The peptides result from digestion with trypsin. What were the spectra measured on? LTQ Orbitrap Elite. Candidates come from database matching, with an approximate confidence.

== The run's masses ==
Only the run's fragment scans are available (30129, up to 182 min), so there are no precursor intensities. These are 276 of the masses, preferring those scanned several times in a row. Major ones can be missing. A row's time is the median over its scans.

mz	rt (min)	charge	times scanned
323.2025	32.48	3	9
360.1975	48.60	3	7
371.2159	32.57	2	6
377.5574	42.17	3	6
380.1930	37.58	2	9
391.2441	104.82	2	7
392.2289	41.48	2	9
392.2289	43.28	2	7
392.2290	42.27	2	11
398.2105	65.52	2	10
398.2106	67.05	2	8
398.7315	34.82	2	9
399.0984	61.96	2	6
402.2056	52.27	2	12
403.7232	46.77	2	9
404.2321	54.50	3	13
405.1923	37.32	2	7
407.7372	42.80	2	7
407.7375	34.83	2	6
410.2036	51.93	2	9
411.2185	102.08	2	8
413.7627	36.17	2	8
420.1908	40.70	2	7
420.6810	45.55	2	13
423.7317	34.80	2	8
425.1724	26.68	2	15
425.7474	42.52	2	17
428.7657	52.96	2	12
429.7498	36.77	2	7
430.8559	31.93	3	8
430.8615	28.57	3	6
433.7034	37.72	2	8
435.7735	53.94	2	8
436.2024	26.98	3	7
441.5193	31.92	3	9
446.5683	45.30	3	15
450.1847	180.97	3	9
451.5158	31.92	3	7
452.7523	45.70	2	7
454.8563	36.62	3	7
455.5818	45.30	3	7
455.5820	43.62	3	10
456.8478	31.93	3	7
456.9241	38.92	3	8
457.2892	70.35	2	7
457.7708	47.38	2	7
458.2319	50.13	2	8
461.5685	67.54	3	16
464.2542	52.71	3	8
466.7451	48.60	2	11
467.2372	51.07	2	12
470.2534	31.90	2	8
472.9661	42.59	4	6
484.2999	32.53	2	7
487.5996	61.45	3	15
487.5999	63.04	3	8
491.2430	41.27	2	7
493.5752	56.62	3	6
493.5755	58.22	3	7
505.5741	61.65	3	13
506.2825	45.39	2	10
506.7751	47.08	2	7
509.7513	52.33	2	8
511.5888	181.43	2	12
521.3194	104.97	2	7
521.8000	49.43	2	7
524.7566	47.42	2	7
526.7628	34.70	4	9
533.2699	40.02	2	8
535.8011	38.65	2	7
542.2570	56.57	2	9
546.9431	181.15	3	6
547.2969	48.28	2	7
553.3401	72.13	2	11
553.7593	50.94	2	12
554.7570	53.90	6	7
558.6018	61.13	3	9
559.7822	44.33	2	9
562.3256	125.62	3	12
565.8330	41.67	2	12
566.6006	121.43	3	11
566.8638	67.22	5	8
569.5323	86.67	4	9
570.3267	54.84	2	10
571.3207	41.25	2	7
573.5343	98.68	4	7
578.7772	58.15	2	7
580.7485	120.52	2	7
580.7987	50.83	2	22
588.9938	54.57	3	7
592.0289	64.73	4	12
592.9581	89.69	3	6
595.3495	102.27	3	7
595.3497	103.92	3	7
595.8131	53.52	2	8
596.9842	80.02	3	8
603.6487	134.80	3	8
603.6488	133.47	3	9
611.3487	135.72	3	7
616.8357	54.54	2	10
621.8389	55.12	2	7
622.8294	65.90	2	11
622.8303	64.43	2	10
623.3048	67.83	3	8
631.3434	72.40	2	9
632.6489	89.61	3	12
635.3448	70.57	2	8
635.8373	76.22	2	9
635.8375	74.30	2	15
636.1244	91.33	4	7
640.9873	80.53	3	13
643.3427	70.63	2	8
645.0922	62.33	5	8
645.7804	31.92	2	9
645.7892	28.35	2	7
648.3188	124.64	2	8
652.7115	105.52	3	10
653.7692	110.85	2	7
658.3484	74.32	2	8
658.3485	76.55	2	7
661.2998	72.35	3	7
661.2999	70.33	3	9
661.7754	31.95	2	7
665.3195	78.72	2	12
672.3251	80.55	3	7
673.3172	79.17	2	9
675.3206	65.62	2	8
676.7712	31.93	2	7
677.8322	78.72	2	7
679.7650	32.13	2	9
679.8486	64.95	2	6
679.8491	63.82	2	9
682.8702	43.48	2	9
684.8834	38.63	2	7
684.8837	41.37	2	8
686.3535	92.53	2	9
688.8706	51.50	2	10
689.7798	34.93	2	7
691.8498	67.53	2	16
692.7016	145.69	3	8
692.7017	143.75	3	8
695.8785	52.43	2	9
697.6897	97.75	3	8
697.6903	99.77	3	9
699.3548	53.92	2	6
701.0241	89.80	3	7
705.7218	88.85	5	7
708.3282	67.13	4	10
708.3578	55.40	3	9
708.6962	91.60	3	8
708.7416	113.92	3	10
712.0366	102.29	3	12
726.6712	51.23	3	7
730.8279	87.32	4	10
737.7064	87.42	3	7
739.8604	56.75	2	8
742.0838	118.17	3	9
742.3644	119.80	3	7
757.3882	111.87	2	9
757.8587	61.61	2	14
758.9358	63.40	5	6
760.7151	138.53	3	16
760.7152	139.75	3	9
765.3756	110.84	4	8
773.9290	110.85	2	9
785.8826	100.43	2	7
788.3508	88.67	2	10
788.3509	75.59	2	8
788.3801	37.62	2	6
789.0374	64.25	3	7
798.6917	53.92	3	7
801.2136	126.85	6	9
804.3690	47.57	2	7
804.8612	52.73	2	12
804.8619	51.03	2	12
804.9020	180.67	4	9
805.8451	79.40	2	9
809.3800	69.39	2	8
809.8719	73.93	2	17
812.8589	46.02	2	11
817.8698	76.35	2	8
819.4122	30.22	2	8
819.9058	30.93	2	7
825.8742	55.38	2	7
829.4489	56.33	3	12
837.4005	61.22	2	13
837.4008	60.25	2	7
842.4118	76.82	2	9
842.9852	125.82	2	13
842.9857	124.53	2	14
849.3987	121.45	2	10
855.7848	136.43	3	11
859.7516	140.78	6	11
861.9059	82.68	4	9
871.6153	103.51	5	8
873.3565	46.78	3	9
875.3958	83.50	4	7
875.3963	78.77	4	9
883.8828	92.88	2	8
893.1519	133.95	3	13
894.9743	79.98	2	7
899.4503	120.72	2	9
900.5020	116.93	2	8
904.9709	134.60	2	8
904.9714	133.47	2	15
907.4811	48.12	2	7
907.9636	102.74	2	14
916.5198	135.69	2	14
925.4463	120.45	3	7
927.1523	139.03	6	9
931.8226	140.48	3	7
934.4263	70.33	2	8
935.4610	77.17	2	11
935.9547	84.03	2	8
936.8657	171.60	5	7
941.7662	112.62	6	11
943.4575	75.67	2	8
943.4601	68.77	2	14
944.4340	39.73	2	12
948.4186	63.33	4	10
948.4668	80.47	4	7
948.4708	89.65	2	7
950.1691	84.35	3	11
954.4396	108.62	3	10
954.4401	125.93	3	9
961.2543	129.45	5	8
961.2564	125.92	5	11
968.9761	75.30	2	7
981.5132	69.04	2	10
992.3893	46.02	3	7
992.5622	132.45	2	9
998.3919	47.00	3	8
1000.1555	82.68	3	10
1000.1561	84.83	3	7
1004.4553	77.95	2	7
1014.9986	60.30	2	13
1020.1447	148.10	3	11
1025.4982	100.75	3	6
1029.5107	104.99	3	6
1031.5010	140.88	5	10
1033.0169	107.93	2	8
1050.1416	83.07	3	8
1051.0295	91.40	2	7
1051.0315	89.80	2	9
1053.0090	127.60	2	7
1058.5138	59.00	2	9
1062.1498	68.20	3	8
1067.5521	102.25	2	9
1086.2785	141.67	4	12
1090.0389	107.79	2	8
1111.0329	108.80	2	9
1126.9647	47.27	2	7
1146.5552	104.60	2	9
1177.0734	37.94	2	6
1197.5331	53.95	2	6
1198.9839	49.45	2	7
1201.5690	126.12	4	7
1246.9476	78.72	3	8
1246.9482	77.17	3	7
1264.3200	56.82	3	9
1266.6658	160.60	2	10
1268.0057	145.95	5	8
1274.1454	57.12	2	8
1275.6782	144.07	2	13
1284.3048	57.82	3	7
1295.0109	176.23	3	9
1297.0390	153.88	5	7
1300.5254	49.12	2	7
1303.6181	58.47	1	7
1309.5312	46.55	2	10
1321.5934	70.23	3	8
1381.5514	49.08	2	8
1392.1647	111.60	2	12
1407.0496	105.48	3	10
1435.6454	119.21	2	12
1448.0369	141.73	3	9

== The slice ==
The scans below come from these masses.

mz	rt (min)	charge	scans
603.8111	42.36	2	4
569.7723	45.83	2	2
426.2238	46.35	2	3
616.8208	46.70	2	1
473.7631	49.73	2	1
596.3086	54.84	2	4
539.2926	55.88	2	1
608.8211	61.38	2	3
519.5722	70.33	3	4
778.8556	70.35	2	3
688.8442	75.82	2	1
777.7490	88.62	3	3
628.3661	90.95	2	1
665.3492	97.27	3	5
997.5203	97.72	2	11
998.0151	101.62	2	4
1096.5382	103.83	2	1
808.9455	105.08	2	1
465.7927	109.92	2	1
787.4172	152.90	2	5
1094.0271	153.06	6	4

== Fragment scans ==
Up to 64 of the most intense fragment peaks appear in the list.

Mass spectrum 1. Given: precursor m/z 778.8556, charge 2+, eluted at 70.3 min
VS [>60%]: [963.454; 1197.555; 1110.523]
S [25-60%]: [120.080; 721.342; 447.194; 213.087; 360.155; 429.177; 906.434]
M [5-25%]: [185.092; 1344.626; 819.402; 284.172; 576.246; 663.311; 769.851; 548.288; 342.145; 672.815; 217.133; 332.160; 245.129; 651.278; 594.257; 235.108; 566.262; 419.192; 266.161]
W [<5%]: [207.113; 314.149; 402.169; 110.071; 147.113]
Top candidate: DPFSFGSGVDTYHK, firm, 99%
What each peak is: 963.45 -> y9, 1197.56 -> y11, 1110.52 -> y10, 120.08 -> Imm-F, 721.34 -> y13^2, 213.09 -> b2, 360.16 -> b3, 429.18 -> b4-H2O, 906.43 -> y8, 185.09 -> a2, 1344.63 -> y12, 819.40 -> y7, 284.17 -> y2, 576.25 -> b5-H2O, 663.31 -> y5, 769.85 -> precursor-H2O^2, 548.29 -> y4, 342.15 -> b3-H2O, 672.82 -> y12^2, 217.13 -> internal PF-CO, 332.16 -> a3, 245.13 -> internal PF, 651.28 -> b6, 594.26 -> b5, 235.11 -> internal FS, 566.26 -> a5, 266.16 -> y2-H2O, 207.11 -> internal FS-CO, 110.07 -> Imm-H, 147.11 -> y1

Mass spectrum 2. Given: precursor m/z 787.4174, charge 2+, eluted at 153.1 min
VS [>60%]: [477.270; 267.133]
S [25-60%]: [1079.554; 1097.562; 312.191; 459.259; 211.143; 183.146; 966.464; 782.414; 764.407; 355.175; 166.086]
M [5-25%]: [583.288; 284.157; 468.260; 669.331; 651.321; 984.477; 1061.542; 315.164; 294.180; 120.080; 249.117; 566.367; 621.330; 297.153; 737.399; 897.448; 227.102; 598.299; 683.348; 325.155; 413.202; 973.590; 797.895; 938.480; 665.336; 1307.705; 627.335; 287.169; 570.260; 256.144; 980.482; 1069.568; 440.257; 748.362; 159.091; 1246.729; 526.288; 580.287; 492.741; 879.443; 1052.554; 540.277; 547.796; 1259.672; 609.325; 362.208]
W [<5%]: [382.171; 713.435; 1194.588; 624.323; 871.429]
Top candidate: VGGTPWAIDSLPLTF, firm, 99%
What each peak is: 477.27 -> y4, 267.13 -> y2, 1079.55 -> b11-H2O, 1097.56 -> b11, 312.19 -> internal PLT, 459.26 -> y4-H2O, 211.14 -> internal LP, 966.46 -> b10-H2O, 782.41 -> b8, 764.41 -> b8-H2O, 355.18 -> internal PWA, 166.09 -> y1, 583.29 -> internal PWAID, 468.26 -> internal PWAI, 669.33 -> b7, 651.32 -> b7-H2O, 984.48 -> b10, 315.16 -> b4, 294.18 -> internal PLT-H2O, 120.08 -> Imm-F, 297.15 -> b4-H2O, 897.45 -> b9, 598.30 -> b6, 413.20 -> internal DSLP, 1307.71 -> b13, 287.17 -> a4, 1069.57 -> a11, 159.09 -> Imm-W, 580.29 -> b6-H2O, 879.44 -> b9-H2O, 1259.67 -> y11, 362.21 -> y3-H2O

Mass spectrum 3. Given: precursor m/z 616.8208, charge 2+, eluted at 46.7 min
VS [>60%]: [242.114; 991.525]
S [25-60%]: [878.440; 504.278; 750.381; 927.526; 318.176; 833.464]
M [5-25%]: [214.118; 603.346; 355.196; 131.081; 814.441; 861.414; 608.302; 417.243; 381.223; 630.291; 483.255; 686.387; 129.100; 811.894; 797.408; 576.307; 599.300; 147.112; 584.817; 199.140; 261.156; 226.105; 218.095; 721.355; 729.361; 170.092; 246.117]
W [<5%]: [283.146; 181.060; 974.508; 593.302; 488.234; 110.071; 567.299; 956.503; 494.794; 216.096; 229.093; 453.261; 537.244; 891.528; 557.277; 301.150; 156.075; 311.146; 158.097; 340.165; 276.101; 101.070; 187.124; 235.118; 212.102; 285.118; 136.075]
Top candidate: (+26)-SQLQM(ox)VSVGNK, good, 85%
What each peak is: 242.11 -> b2, 991.53 -> y9, 878.44 -> y8, 504.28 -> y5, 750.38 -> y7, 927.53 -> y9-CH4SO, 318.18 -> y3, 214.12 -> a2, 603.35 -> y6, 355.20 -> b3, 814.44 -> y8-CH4SO, 861.41 -> y8-NH3, 608.30 -> precursor-NH3^2, 417.24 -> y4, 630.29 -> b5, 483.26 -> b4, 686.39 -> y7-CH4SO, 147.11 -> y1, 584.82 -> precursor-CH4SO^2, 261.16 -> y2, 729.36 -> b6, 301.15 -> y3-NH3, 276.10 -> internal QM(ox), 101.07 -> Imm-Q

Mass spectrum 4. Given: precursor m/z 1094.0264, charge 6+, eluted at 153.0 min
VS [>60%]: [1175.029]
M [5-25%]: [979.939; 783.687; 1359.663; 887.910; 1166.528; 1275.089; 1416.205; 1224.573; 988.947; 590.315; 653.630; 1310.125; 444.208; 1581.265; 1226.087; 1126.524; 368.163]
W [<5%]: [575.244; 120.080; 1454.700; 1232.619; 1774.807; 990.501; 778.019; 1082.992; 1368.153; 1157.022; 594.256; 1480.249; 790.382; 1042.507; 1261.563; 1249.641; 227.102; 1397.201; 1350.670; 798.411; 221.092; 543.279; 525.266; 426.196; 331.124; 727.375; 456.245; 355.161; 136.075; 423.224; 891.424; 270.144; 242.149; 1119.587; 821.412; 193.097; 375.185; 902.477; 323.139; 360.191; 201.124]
Top candidate: not identified

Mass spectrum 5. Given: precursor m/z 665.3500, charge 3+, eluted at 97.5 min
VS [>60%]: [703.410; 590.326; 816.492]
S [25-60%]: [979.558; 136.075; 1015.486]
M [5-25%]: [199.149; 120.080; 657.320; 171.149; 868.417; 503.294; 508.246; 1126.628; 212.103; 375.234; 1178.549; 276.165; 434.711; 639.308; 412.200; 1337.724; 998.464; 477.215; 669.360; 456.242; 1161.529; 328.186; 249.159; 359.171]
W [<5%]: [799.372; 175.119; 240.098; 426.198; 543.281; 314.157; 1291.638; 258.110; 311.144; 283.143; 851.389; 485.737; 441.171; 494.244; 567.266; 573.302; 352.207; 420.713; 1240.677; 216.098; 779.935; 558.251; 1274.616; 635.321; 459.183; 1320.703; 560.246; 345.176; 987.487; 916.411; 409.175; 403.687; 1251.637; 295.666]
Top candidate: VVEQSNPNFYLISQVTR, firm, 99%
What each peak is: 703.41 -> y6, 590.33 -> y5, 816.49 -> y7, 979.56 -> y8, 136.08 -> Imm-Y, 1015.49 -> b9, 120.08 -> Imm-F, 657.32 -> b6, 171.15 -> a2, 868.42 -> b8, 503.29 -> y4, 1126.63 -> y9, 212.10 -> internal NP, 375.23 -> y3, 1178.55 -> b10, 276.17 -> y2, 639.31 -> b6-H2O, 1337.72 -> y11, 998.46 -> b9-NH3, 669.36 -> y11^2, 456.24 -> b4, 1161.53 -> b10-NH3, 328.19 -> b3, 359.17 -> internal PNF, 175.12 -> y1, 240.10 -> internal EQ-H2O, 543.28 -> b5, 1291.64 -> b11, 258.11 -> internal EQ, 851.39 -> b8-NH3, 573.30 -> y5-NH3, 352.21 -> y6^2, 1240.68 -> y10, 216.10 -> internal QS, 1274.62 -> b11-NH3, 635.32 -> internal PNFYL, 459.18 -> internal EQSN, 1320.70 -> y11-NH3, 987.49 -> a9, 295.67 -> y5^2

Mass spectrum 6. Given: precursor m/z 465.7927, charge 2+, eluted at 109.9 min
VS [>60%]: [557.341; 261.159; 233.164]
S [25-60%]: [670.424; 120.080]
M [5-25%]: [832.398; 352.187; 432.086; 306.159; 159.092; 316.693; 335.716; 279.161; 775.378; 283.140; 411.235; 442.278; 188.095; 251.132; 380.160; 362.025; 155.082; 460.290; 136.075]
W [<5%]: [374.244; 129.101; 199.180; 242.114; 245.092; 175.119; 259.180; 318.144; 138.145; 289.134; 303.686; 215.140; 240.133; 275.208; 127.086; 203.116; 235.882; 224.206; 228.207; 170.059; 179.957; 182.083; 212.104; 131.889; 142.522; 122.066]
Top candidate: FLLPGQKK, good, 90%
What each peak is: 557.34 -> y5, 261.16 -> b2, 233.16 -> a2, 670.42 -> y6, 120.08 -> Imm-F, 335.72 -> y6^2, 283.14 -> internal PGQ, 411.24 -> internal PGQK, 442.28 -> y4-H2O, 155.08 -> internal PG, 460.29 -> y4, 374.24 -> b3, 129.10 -> y1-H2O, 275.21 -> y2, 127.09 -> internal PG-CO

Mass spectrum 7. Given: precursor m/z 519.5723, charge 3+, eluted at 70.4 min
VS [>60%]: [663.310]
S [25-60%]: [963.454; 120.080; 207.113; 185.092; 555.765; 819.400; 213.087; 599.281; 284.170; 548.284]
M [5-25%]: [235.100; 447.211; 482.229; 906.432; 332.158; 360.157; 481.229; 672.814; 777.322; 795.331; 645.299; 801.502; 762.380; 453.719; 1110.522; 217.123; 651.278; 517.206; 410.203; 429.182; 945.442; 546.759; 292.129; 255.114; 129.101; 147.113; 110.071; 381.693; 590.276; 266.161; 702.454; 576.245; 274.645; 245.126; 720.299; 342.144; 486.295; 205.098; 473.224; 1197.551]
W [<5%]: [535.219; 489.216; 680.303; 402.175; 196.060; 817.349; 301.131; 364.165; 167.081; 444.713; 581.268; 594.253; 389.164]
Same neutral mass as scan 1, at another charge and at about the same time. Shared peaks include that scan's y4, y5, y7, y8, y9, y10, y11 and y12^2.
Top candidate: DPFSFGSGVDTYHK, firm, 99%
What each peak is: 663.31 -> y5, 963.45 -> y9, 120.08 -> Imm-F, 185.09 -> a2, 555.77 -> y10^2, 819.40 -> y7, 213.09 -> b2, 599.28 -> y11^2, 284.17 -> y2, 548.28 -> y4, 482.23 -> y9^2, 906.43 -> y8, 332.16 -> y5^2, 360.16 -> b3, 481.23 -> y13^3, 672.81 -> y12^2, 777.32 -> b8-H2O, 795.33 -> b8, 645.30 -> y5-H2O, 762.38 -> y6, 453.72 -> y8^2, 1110.52 -> y10, 651.28 -> b6, 517.21 -> internal DTYH, 410.20 -> y7^2, 945.44 -> y9-H2O, 546.76 -> y10-H2O^2, 292.13 -> internal SFG, 129.10 -> y1-H2O, 147.11 -> y1, 110.07 -> Imm-H, 381.69 -> y6^2, 590.28 -> y11-H2O^2, 266.16 -> y2-H2O, 576.25 -> b5-H2O, 274.65 -> y4^2, 720.30 -> b7-H2O, 342.14 -> b3-H2O, 205.10 -> internal FG, 473.22 -> y9-H2O^2, 1197.55 -> y11, 402.18 -> internal TYH, 301.13 -> internal YH, 444.71 -> y8-H2O^2, 594.25 -> b5

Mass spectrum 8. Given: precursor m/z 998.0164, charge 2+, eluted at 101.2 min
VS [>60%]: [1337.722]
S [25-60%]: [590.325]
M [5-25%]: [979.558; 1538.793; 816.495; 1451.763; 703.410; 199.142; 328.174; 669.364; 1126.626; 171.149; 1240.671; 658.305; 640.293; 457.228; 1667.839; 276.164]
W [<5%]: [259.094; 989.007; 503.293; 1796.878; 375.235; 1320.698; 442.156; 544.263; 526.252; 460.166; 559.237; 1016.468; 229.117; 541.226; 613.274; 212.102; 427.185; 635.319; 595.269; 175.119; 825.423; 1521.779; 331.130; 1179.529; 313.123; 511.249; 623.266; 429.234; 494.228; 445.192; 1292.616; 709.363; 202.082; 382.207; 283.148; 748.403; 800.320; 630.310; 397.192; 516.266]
Relative to scan 5, the neutral mass is about 0.99 Da heavier. Shared peaks include scan 5's y5, y6, y7, y8, y9, y10, y11 and y11^2. Moved by the same mass: that scan's b4 to 457.23, b5 to 544.26, b6 to 658.31, b9 to 1016.47, b10 to 1179.53.
Top candidate: VVEQ(deam)SNPNFYLISQVTR, firm, 99%
What each peak is: 1337.72 -> y11, 590.33 -> y5, 979.56 -> y8, 1538.79 -> y13, 816.50 -> y7, 1451.76 -> y12, 703.41 -> y6, 199.14 -> b2, 669.36 -> y11^2, 1126.63 -> y9, 171.15 -> a2, 1240.67 -> y10, 658.31 -> b6, 640.29 -> b6-H2O, 457.23 -> b4, 1667.84 -> y14, 276.16 -> y2, 259.09 -> internal EQ(deam), 989.01 -> precursor-H2O^2, 503.29 -> y4, 1796.88 -> y15, 375.24 -> y3, 1320.70 -> y11-NH3, 544.26 -> b5, 526.25 -> b5-H2O, 460.17 -> internal EQ(deam)SN, 1016.47 -> b9, 229.12 -> internal VE, 212.10 -> internal NP, 635.32 -> internal PNFYL, 175.12 -> y1, 825.42 -> y14-H2O^2, 1521.78 -> y13-NH3, 1179.53 -> b10, 429.23 -> a4, 445.19 -> internal VEQ(deam)S, 1292.62 -> b11, 202.08 -> internal SN, 748.40 -> internal PNFYLI, 630.31 -> a6, 516.27 -> a5

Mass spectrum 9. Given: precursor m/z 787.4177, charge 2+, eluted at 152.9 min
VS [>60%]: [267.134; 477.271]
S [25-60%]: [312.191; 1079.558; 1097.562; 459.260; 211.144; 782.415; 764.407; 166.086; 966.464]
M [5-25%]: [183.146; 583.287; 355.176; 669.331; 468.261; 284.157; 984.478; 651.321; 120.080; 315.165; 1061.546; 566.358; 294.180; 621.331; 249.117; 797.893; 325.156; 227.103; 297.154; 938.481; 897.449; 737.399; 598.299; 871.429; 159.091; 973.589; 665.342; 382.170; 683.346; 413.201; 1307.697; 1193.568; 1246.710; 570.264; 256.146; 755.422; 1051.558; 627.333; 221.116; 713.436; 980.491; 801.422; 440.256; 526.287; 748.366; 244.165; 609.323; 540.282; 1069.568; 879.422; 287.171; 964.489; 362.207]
The same precursor as scan 2 and at about the same time. Recurring here: that scan's b8, b9, b10, b11, b13, y1, y2 and y4.
Top candidate: VGGTPWAIDSLPLTF, firm, 99%
What each peak is: 267.13 -> y2, 477.27 -> y4, 312.19 -> internal PLT, 1079.56 -> b11-H2O, 1097.56 -> b11, 459.26 -> y4-H2O, 211.14 -> internal LP, 782.42 -> b8, 764.41 -> b8-H2O, 166.09 -> y1, 966.46 -> b10-H2O, 583.29 -> internal PWAID, 355.18 -> internal PWA, 669.33 -> b7, 468.26 -> internal PWAI, 984.48 -> b10, 651.32 -> b7-H2O, 120.08 -> Imm-F, 315.17 -> b4, 294.18 -> internal PLT-H2O, 297.15 -> b4-H2O, 897.45 -> b9, 598.30 -> b6, 159.09 -> Imm-W, 413.20 -> internal DSLP, 1307.70 -> b13, 1069.57 -> a11, 287.17 -> a4, 362.21 -> y3-H2O

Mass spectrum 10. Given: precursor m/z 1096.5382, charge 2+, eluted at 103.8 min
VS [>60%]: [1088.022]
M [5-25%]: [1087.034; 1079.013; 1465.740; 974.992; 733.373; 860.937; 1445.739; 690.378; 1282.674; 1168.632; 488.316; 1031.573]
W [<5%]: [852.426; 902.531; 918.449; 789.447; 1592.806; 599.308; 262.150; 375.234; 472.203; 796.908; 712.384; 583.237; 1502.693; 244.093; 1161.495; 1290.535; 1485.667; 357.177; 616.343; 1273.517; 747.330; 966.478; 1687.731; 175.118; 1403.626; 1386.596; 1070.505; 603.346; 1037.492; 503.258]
Top candidate: QDLDQFYNHELVSDIISR, firm, 99%
What each peak is: 1088.02 -> precursor-NH3^2, 974.99 -> y16^2, 860.94 -> y14^2, 1445.74 -> y12, 690.38 -> y6, 1282.67 -> y11, 1168.63 -> y10, 488.32 -> y4, 1031.57 -> y9, 852.43 -> y14-NH3^2, 902.53 -> y8, 918.45 -> y15^2, 789.45 -> y7, 1592.81 -> y13, 262.15 -> y2, 375.23 -> y3, 472.20 -> b4, 796.91 -> y13^2, 583.24 -> b5-NH3, 1502.69 -> b12, 244.09 -> b2, 1161.50 -> b9, 1290.54 -> b10, 1485.67 -> b12-NH3, 357.18 -> b3, 1273.52 -> b10-NH3, 747.33 -> b6, 966.48 -> y16-NH3^2, 1687.73 -> b14-NH3, 175.12 -> y1, 1403.63 -> b11, 1386.60 -> b11-NH3, 603.35 -> y5

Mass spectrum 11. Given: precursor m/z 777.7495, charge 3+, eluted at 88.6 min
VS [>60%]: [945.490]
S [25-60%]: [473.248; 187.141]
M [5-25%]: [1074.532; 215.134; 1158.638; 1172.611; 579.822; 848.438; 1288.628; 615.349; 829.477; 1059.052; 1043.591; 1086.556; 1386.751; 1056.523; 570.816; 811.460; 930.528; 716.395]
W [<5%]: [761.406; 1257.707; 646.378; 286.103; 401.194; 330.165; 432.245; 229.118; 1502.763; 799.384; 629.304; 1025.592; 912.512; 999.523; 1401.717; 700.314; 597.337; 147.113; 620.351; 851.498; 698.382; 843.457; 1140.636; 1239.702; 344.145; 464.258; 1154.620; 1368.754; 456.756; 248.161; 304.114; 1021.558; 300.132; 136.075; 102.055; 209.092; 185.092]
Top candidate: TLTGK(gg)TITLDVEPSDTIDAVK, fair, 75%
What each peak is: 945.49 -> y9, 473.25 -> y9^2, 1074.53 -> y10, 1158.64 -> b10, 579.82 -> b10^2, 848.44 -> y8, 1288.63 -> y12, 615.35 -> b5, 829.48 -> b7, 1059.05 -> y19^2, 1386.75 -> b12, 1056.52 -> y10-H2O, 570.82 -> b10-H2O^2, 811.46 -> b7-H2O, 930.53 -> b8, 716.40 -> b6, 761.41 -> y7, 1257.71 -> b11, 646.38 -> y6, 286.10 -> internal SDT-H2O, 330.17 -> internal TLD, 432.25 -> y4, 229.12 -> internal LD, 1502.76 -> y14, 1025.59 -> b9-H2O, 912.51 -> b8-H2O, 999.52 -> y18-H2O^2, 1401.72 -> y13, 597.34 -> b5-H2O, 147.11 -> y1, 620.35 -> b11-H2O^2, 698.38 -> b6-H2O, 1140.64 -> b10-H2O, 1239.70 -> b11-H2O, 344.15 -> internal DVE, 304.11 -> internal SDT, 102.06 -> Imm-E, 185.09 -> internal PS

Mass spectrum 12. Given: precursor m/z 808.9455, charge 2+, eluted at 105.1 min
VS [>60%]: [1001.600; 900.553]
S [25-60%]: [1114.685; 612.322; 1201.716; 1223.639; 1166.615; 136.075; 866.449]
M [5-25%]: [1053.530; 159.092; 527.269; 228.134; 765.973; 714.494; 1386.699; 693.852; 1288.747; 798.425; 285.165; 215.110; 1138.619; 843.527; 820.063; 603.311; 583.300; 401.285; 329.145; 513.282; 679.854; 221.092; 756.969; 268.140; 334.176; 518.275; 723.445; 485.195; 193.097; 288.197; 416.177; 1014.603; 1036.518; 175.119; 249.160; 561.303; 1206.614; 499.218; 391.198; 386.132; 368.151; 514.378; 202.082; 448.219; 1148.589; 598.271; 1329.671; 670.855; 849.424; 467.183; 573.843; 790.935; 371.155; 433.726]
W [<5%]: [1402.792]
Top candidate: VDNSSLTGESLLLLR, firm, 99%
What each peak is: 1001.60 -> y9, 900.55 -> y8, 1114.69 -> y10, 1201.72 -> y11, 714.49 -> y6, 1288.75 -> y12, 843.53 -> y7, 401.29 -> y3, 329.15 -> b3, 485.20 -> b5-H2O, 416.18 -> b4, 175.12 -> y1, 1402.79 -> y13

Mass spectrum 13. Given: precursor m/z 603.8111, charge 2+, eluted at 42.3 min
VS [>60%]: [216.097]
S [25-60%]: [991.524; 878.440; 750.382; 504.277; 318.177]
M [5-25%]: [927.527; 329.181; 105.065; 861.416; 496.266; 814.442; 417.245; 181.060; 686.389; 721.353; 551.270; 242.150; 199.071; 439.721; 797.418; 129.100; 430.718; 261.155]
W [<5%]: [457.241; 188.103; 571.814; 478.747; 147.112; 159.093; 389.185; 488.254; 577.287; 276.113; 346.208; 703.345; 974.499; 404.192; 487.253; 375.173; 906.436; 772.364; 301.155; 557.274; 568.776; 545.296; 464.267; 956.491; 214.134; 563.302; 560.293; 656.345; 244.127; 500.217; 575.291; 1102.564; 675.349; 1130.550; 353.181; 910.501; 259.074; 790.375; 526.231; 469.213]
Compared with scan 3, this peptide measures about 26.02 Da lighter. Recurring here: scan 3's y1, y2, y3, y4, y5, y7, y8 and y9. Shifted by that mass: that scan's b2 to 216.10, b3 to 329.18, b4 to 457.24, b6 to 703.35.
Top candidate: SQLQM(ox)VSVGNK, firm, 99%
What each peak is: 216.10 -> b2, 991.52 -> y9, 878.44 -> y8, 750.38 -> y7, 504.28 -> y5, 318.18 -> y3, 927.53 -> y9-CH4SO, 329.18 -> b3, 861.42 -> y8-NH3, 496.27 -> y9^2, 814.44 -> y8-CH4SO, 417.25 -> y4, 242.15 -> internal QL, 199.07 -> b2-NH3, 439.72 -> y8^2, 430.72 -> y8-H2O^2, 261.16 -> y2, 457.24 -> b4, 188.10 -> a2, 571.81 -> precursor-CH4SO^2, 147.11 -> y1, 389.19 -> internal LQM(ox), 488.25 -> internal LQM(ox)V, 703.35 -> b6, 974.50 -> y9-NH3, 487.25 -> y5-NH3, 772.36 -> b7-H2O, 464.27 -> y9-CH4SO^2, 560.29 -> y10^2, 244.13 -> y2-NH3, 1102.56 -> y10-NH3, 675.35 -> a6, 790.38 -> b7

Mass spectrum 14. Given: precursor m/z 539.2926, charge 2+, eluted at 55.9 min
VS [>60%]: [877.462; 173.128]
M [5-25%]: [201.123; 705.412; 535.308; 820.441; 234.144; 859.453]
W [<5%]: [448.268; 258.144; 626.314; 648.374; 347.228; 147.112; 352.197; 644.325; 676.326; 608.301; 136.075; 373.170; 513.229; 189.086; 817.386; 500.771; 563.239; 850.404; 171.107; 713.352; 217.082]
Top candidate: SLGDGLSTISK, firm, 99%
What each peak is: 877.46 -> y9, 173.13 -> a2, 201.12 -> b2, 705.41 -> y7, 535.31 -> y5, 820.44 -> y8, 234.14 -> y2, 859.45 -> y9-H2O, 258.14 -> b3, 347.23 -> y3, 147.11 -> y1, 373.17 -> b4, 189.09 -> internal ST

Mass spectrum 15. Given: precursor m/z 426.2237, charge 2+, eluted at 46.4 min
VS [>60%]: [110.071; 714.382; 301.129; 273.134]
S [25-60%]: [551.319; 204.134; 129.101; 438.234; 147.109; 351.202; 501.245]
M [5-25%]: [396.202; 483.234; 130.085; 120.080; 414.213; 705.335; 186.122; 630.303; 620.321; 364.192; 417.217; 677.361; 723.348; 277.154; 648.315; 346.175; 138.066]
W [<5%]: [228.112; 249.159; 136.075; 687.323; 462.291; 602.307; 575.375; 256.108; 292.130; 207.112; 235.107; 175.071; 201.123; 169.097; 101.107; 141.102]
Top candidate: HYLSFGK, firm, 99%
What each peak is: 110.07 -> Imm-H, 714.38 -> y6, 301.13 -> b2, 273.13 -> a2, 551.32 -> y5, 204.13 -> y2, 129.10 -> y1-H2O, 438.23 -> y4, 351.20 -> y3, 501.25 -> b4, 396.20 -> b3-H2O, 483.23 -> b4-H2O, 130.09 -> y1-NH3, 120.08 -> Imm-F, 414.21 -> b3, 705.34 -> b6, 186.12 -> y2-H2O, 630.30 -> b5-H2O, 620.32 -> a5, 417.22 -> precursor-H2O^2, 277.15 -> internal YL, 648.32 -> b5, 249.16 -> internal YL-CO, 136.08 -> Imm-Y, 687.32 -> b6-H2O, 292.13 -> internal SFG, 207.11 -> internal SF-CO, 235.11 -> internal SF, 201.12 -> internal LS, 101.11 -> Imm-K

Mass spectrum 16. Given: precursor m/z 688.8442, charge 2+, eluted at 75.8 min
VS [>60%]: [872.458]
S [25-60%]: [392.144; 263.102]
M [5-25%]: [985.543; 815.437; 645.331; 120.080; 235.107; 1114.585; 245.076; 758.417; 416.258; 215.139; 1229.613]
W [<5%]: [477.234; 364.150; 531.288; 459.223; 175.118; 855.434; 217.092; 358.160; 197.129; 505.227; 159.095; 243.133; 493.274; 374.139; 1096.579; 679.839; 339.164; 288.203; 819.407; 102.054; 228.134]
Top candidate: FDEIGGLNDQLR, firm, 99%
What each peak is: 872.46 -> y8, 392.14 -> b3, 263.10 -> b2, 985.54 -> y9, 815.44 -> y7, 645.33 -> y5, 120.08 -> Imm-F, 235.11 -> a2, 1114.59 -> y10, 245.08 -> internal DE, 758.42 -> y6, 416.26 -> y3, 215.14 -> internal EI-CO, 1229.61 -> y11, 477.23 -> a4, 364.15 -> a3, 531.29 -> y4, 175.12 -> y1, 855.43 -> y8-NH3, 358.16 -> internal DEI, 505.23 -> b4, 243.13 -> internal EI, 493.27 -> y9^2, 1096.58 -> y10-H2O, 679.84 -> precursor-H2O^2, 288.20 -> y2, 102.05 -> Imm-E, 228.13 -> internal LN

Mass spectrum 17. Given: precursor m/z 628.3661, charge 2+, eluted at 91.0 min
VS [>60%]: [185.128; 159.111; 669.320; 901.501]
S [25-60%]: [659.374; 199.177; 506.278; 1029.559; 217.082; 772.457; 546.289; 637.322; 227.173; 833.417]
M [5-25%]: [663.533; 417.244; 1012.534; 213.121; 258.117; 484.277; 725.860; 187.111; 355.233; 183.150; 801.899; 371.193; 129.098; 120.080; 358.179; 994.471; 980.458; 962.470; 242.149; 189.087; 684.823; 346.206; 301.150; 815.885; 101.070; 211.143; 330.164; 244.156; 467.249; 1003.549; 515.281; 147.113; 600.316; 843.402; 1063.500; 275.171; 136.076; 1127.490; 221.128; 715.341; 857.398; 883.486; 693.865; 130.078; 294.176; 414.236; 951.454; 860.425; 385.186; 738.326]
Top candidate: LLQEIIEAAQK, firm, 99%
What each peak is: 901.50 -> y8, 659.37 -> y6, 199.18 -> a2, 506.28 -> y9-H2O^2, 1029.56 -> y9, 772.46 -> y7, 546.29 -> y5, 227.17 -> b2, 417.24 -> y4, 1012.53 -> y9-NH3, 484.28 -> b4, 355.23 -> b3, 371.19 -> internal LQE, 346.21 -> y3, 101.07 -> Imm-Q, 467.25 -> b4-NH3, 515.28 -> y9^2, 147.11 -> y1, 275.17 -> y2, 883.49 -> y8-H2O

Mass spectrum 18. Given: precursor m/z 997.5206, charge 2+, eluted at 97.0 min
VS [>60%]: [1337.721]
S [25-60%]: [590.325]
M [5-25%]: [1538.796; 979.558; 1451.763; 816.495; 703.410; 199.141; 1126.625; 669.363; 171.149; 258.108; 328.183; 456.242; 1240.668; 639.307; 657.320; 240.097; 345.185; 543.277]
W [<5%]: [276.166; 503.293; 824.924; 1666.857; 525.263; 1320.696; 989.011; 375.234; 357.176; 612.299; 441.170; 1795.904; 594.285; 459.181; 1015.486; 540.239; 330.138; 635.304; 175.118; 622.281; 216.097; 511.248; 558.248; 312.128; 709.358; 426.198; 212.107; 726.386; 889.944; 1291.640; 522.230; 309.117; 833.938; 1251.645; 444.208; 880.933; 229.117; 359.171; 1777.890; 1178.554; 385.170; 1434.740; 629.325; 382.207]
The same neutral mass as scan 5, at another charge and at about the same time. Recurring here: scan 5's y5, y6, y7, y8, y9, y10, y11 and y11^2.
Top candidate: VVEQSNPNFYLISQVTR, firm, 99%
What each peak is: 1337.72 -> y11, 590.33 -> y5, 1538.80 -> y13, 979.56 -> y8, 1451.76 -> y12, 816.50 -> y7, 703.41 -> y6, 199.14 -> b2, 1126.63 -> y9, 669.36 -> y11^2, 171.15 -> a2, 258.11 -> internal EQ, 328.18 -> b3, 456.24 -> b4, 1240.67 -> y10, 639.31 -> b6-H2O, 657.32 -> b6, 240.10 -> internal EQ-H2O, 543.28 -> b5, 276.17 -> y2, 503.29 -> y4, 824.92 -> y14-H2O^2, 1666.86 -> y14, 525.26 -> b5-H2O, 1320.70 -> y11-NH3, 989.01 -> precursor-NH3^2, 375.23 -> y3, 357.18 -> internal VEQ, 1795.90 -> y15, 459.18 -> internal EQSN, 1015.49 -> b9, 330.14 -> internal QSN, 175.12 -> y1, 216.10 -> internal QS, 312.13 -> internal QSN-H2O, 726.39 -> y12^2, 889.94 -> y15-NH3^2, 1291.64 -> b11, 833.94 -> y14^2, 444.21 -> internal VEQS, 229.12 -> internal VE, 359.17 -> internal PNF, 1777.89 -> y15-H2O, 1178.55 -> b10, 1434.74 -> y12-NH3, 629.33 -> a6

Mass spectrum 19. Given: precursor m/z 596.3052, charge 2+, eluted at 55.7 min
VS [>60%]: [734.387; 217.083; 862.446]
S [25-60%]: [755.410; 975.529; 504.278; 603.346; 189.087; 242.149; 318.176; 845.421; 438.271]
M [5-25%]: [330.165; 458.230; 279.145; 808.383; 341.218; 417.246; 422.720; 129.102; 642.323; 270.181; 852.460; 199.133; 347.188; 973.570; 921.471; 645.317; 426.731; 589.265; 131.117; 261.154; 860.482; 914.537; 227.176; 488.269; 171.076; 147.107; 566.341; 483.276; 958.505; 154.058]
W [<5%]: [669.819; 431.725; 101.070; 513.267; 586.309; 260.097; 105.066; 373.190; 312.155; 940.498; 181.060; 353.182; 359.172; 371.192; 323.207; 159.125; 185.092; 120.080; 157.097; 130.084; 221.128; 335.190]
Compared with scan 13, the neutral mass is about 15.01 Da lighter. Shared peaks include that scan's y2, y3, y4 and y5.
Top candidate: SQ(deam)LQMVSVGNK, firm, 98%
What each peak is: 734.39 -> y7, 217.08 -> b2, 862.45 -> y8, 975.53 -> y9, 504.28 -> y5, 603.35 -> y6, 189.09 -> a2, 242.15 -> internal LQ, 318.18 -> y3, 845.42 -> y8-NH3, 330.17 -> b3, 417.25 -> y4, 422.72 -> y8-H2O^2, 129.10 -> y1-H2O, 589.27 -> b5, 261.15 -> y2, 488.27 -> y9^2, 958.51 -> y9-NH3, 431.73 -> y8^2, 101.07 -> Imm-Q, 373.19 -> internal LQM, 312.16 -> b3-H2O, 359.17 -> internal QMV, 371.19 -> internal Q(deam)LQ, 157.10 -> internal VG, 130.08 -> y1-NH3

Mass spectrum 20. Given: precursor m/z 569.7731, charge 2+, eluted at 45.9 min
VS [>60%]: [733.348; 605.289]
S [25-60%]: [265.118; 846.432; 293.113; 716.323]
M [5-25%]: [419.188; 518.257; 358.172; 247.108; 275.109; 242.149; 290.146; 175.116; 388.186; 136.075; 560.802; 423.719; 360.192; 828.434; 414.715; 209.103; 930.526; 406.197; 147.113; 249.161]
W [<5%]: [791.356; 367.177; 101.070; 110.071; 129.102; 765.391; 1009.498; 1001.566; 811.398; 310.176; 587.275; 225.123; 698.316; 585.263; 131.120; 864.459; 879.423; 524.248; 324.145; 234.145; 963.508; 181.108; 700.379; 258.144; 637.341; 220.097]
Top candidate: EYIQSVEDR, firm, 99%
What each peak is: 733.35 -> y6, 605.29 -> y5, 265.12 -> a2, 846.43 -> y7, 293.11 -> b2, 716.32 -> y6-NH3, 419.19 -> y3, 518.26 -> y4, 358.17 -> y6-H2O^2, 242.15 -> internal IQ, 290.15 -> y2, 388.19 -> b3-H2O, 136.08 -> Imm-Y, 423.72 -> y7^2, 414.72 -> y7-H2O^2, 406.20 -> b3, 367.18 -> y6^2, 101.07 -> Imm-Q, 1009.50 -> y8, 587.28 -> y5-H2O

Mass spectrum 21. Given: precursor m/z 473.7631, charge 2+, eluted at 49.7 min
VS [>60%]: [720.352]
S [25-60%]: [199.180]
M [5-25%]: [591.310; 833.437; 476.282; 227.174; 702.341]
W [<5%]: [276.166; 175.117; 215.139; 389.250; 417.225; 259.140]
Top candidate: LIEDSLTR, firm, 99%
What each peak is: 720.35 -> y6, 199.18 -> a2, 591.31 -> y5, 833.44 -> y7, 476.28 -> y4, 227.17 -> b2, 702.34 -> y6-H2O, 276.17 -> y2, 175.12 -> y1, 215.14 -> internal LT, 389.25 -> y3, 417.23 -> y7^2, 259.14 -> y2-NH3

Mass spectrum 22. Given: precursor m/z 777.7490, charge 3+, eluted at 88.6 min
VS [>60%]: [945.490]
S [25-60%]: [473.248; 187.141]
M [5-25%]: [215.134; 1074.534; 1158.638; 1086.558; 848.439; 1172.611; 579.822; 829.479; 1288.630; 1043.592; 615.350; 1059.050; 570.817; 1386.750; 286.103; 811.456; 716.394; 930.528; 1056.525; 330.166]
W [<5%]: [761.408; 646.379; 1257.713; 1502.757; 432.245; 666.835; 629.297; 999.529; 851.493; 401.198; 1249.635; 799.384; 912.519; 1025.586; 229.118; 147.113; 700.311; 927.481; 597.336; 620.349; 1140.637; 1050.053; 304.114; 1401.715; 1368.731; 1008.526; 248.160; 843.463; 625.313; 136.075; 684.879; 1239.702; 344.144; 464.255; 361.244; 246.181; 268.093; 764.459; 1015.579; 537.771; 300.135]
Top candidate: TLTGK(gg)TITLDVEPSDTIDAVK, fair, 75%
What each peak is: 945.49 -> y9, 473.25 -> y9^2, 1074.53 -> y10, 1158.64 -> b10, 848.44 -> y8, 579.82 -> b10^2, 829.48 -> b7, 1288.63 -> y12, 615.35 -> b5, 1059.05 -> y19^2, 570.82 -> b10-H2O^2, 1386.75 -> b12, 286.10 -> internal SDT-H2O, 716.39 -> b6, 930.53 -> b8, 1056.53 -> y10-H2O, 330.17 -> internal TLD, 761.41 -> y7, 646.38 -> y6, 1257.71 -> b11, 1502.76 -> y14, 432.25 -> y4, 999.53 -> y18-H2O^2, 912.52 -> b8-H2O, 229.12 -> internal LD, 147.11 -> y1, 927.48 -> y9-H2O, 597.34 -> b5-H2O, 620.35 -> b11-H2O^2, 1140.64 -> b10-H2O, 1050.05 -> y19-H2O^2, 304.11 -> internal SDT, 1401.72 -> y13, 1368.73 -> b12-H2O, 1008.53 -> y18^2, 684.88 -> b12-H2O^2, 1239.70 -> b11-H2O, 344.14 -> internal DVE, 246.18 -> y2, 537.77 -> y10^2

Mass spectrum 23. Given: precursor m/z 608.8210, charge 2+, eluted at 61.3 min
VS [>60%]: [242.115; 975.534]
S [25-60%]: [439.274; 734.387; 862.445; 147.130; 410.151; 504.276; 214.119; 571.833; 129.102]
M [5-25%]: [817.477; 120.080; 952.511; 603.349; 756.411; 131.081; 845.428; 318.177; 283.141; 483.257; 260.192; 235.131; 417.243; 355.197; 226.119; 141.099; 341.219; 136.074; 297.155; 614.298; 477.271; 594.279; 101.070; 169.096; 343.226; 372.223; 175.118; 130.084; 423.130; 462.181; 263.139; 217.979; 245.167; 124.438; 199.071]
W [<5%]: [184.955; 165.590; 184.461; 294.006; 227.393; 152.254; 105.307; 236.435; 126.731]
Relative to scan 3, the neutral mass is about 16.00 Da lighter. Recurring here: scan 3's b2, b3, b4, y3, y4, y5 and y6. Shifted by that mass: scan 3's b5 to 614.30, y7 to 734.39, y8 to 862.45, y9 to 975.53.
Top candidate: (+26)-SQLQMVSVGNK, good, 85%
What each peak is: 242.12 -> b2, 975.53 -> y9, 734.39 -> y7, 862.45 -> y8, 504.28 -> y5, 214.12 -> a2, 129.10 -> y1-H2O, 603.35 -> y6, 845.43 -> y8-NH3, 318.18 -> y3, 483.26 -> b4, 417.24 -> y4, 355.20 -> b3, 614.30 -> b5, 101.07 -> Imm-Q, 130.08 -> y1-NH3

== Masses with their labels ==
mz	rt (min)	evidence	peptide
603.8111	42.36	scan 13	SQLQM(ox)VSVGNK
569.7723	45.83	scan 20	EYIQSVEDR
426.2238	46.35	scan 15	HYLSFGK
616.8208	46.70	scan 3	(+26)-SQLQM(ox)VSVGNK
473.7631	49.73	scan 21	LIEDSLTR
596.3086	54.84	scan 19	SQ(deam)LQMVSVGNK
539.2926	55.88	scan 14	SLGDGLSTISK
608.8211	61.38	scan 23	(+26)-SQLQMVSVGNK
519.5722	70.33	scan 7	DPFSFGSGVDTYHK
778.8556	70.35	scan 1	DPFSFGSGVDTYHK
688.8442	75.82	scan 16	FDEIGGLNDQLR
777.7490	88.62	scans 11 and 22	TLTGK(gg)TITLDVEPSDTIDAVK (uncertain)
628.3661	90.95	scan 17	LLQEIIEAAQK
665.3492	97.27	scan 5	VVEQSNPNFYLISQVTR
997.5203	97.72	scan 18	VVEQSNPNFYLISQVTR
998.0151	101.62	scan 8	VVEQ(deam)SNPNFYLISQVTR
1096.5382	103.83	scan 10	QDLDQFYNHELVSDIISR
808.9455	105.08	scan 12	VDNSSLTGESLLLLR
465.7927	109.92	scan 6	FLLPGQKK
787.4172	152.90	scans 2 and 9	VGGTPWAIDSLPLTF
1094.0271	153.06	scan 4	not assigned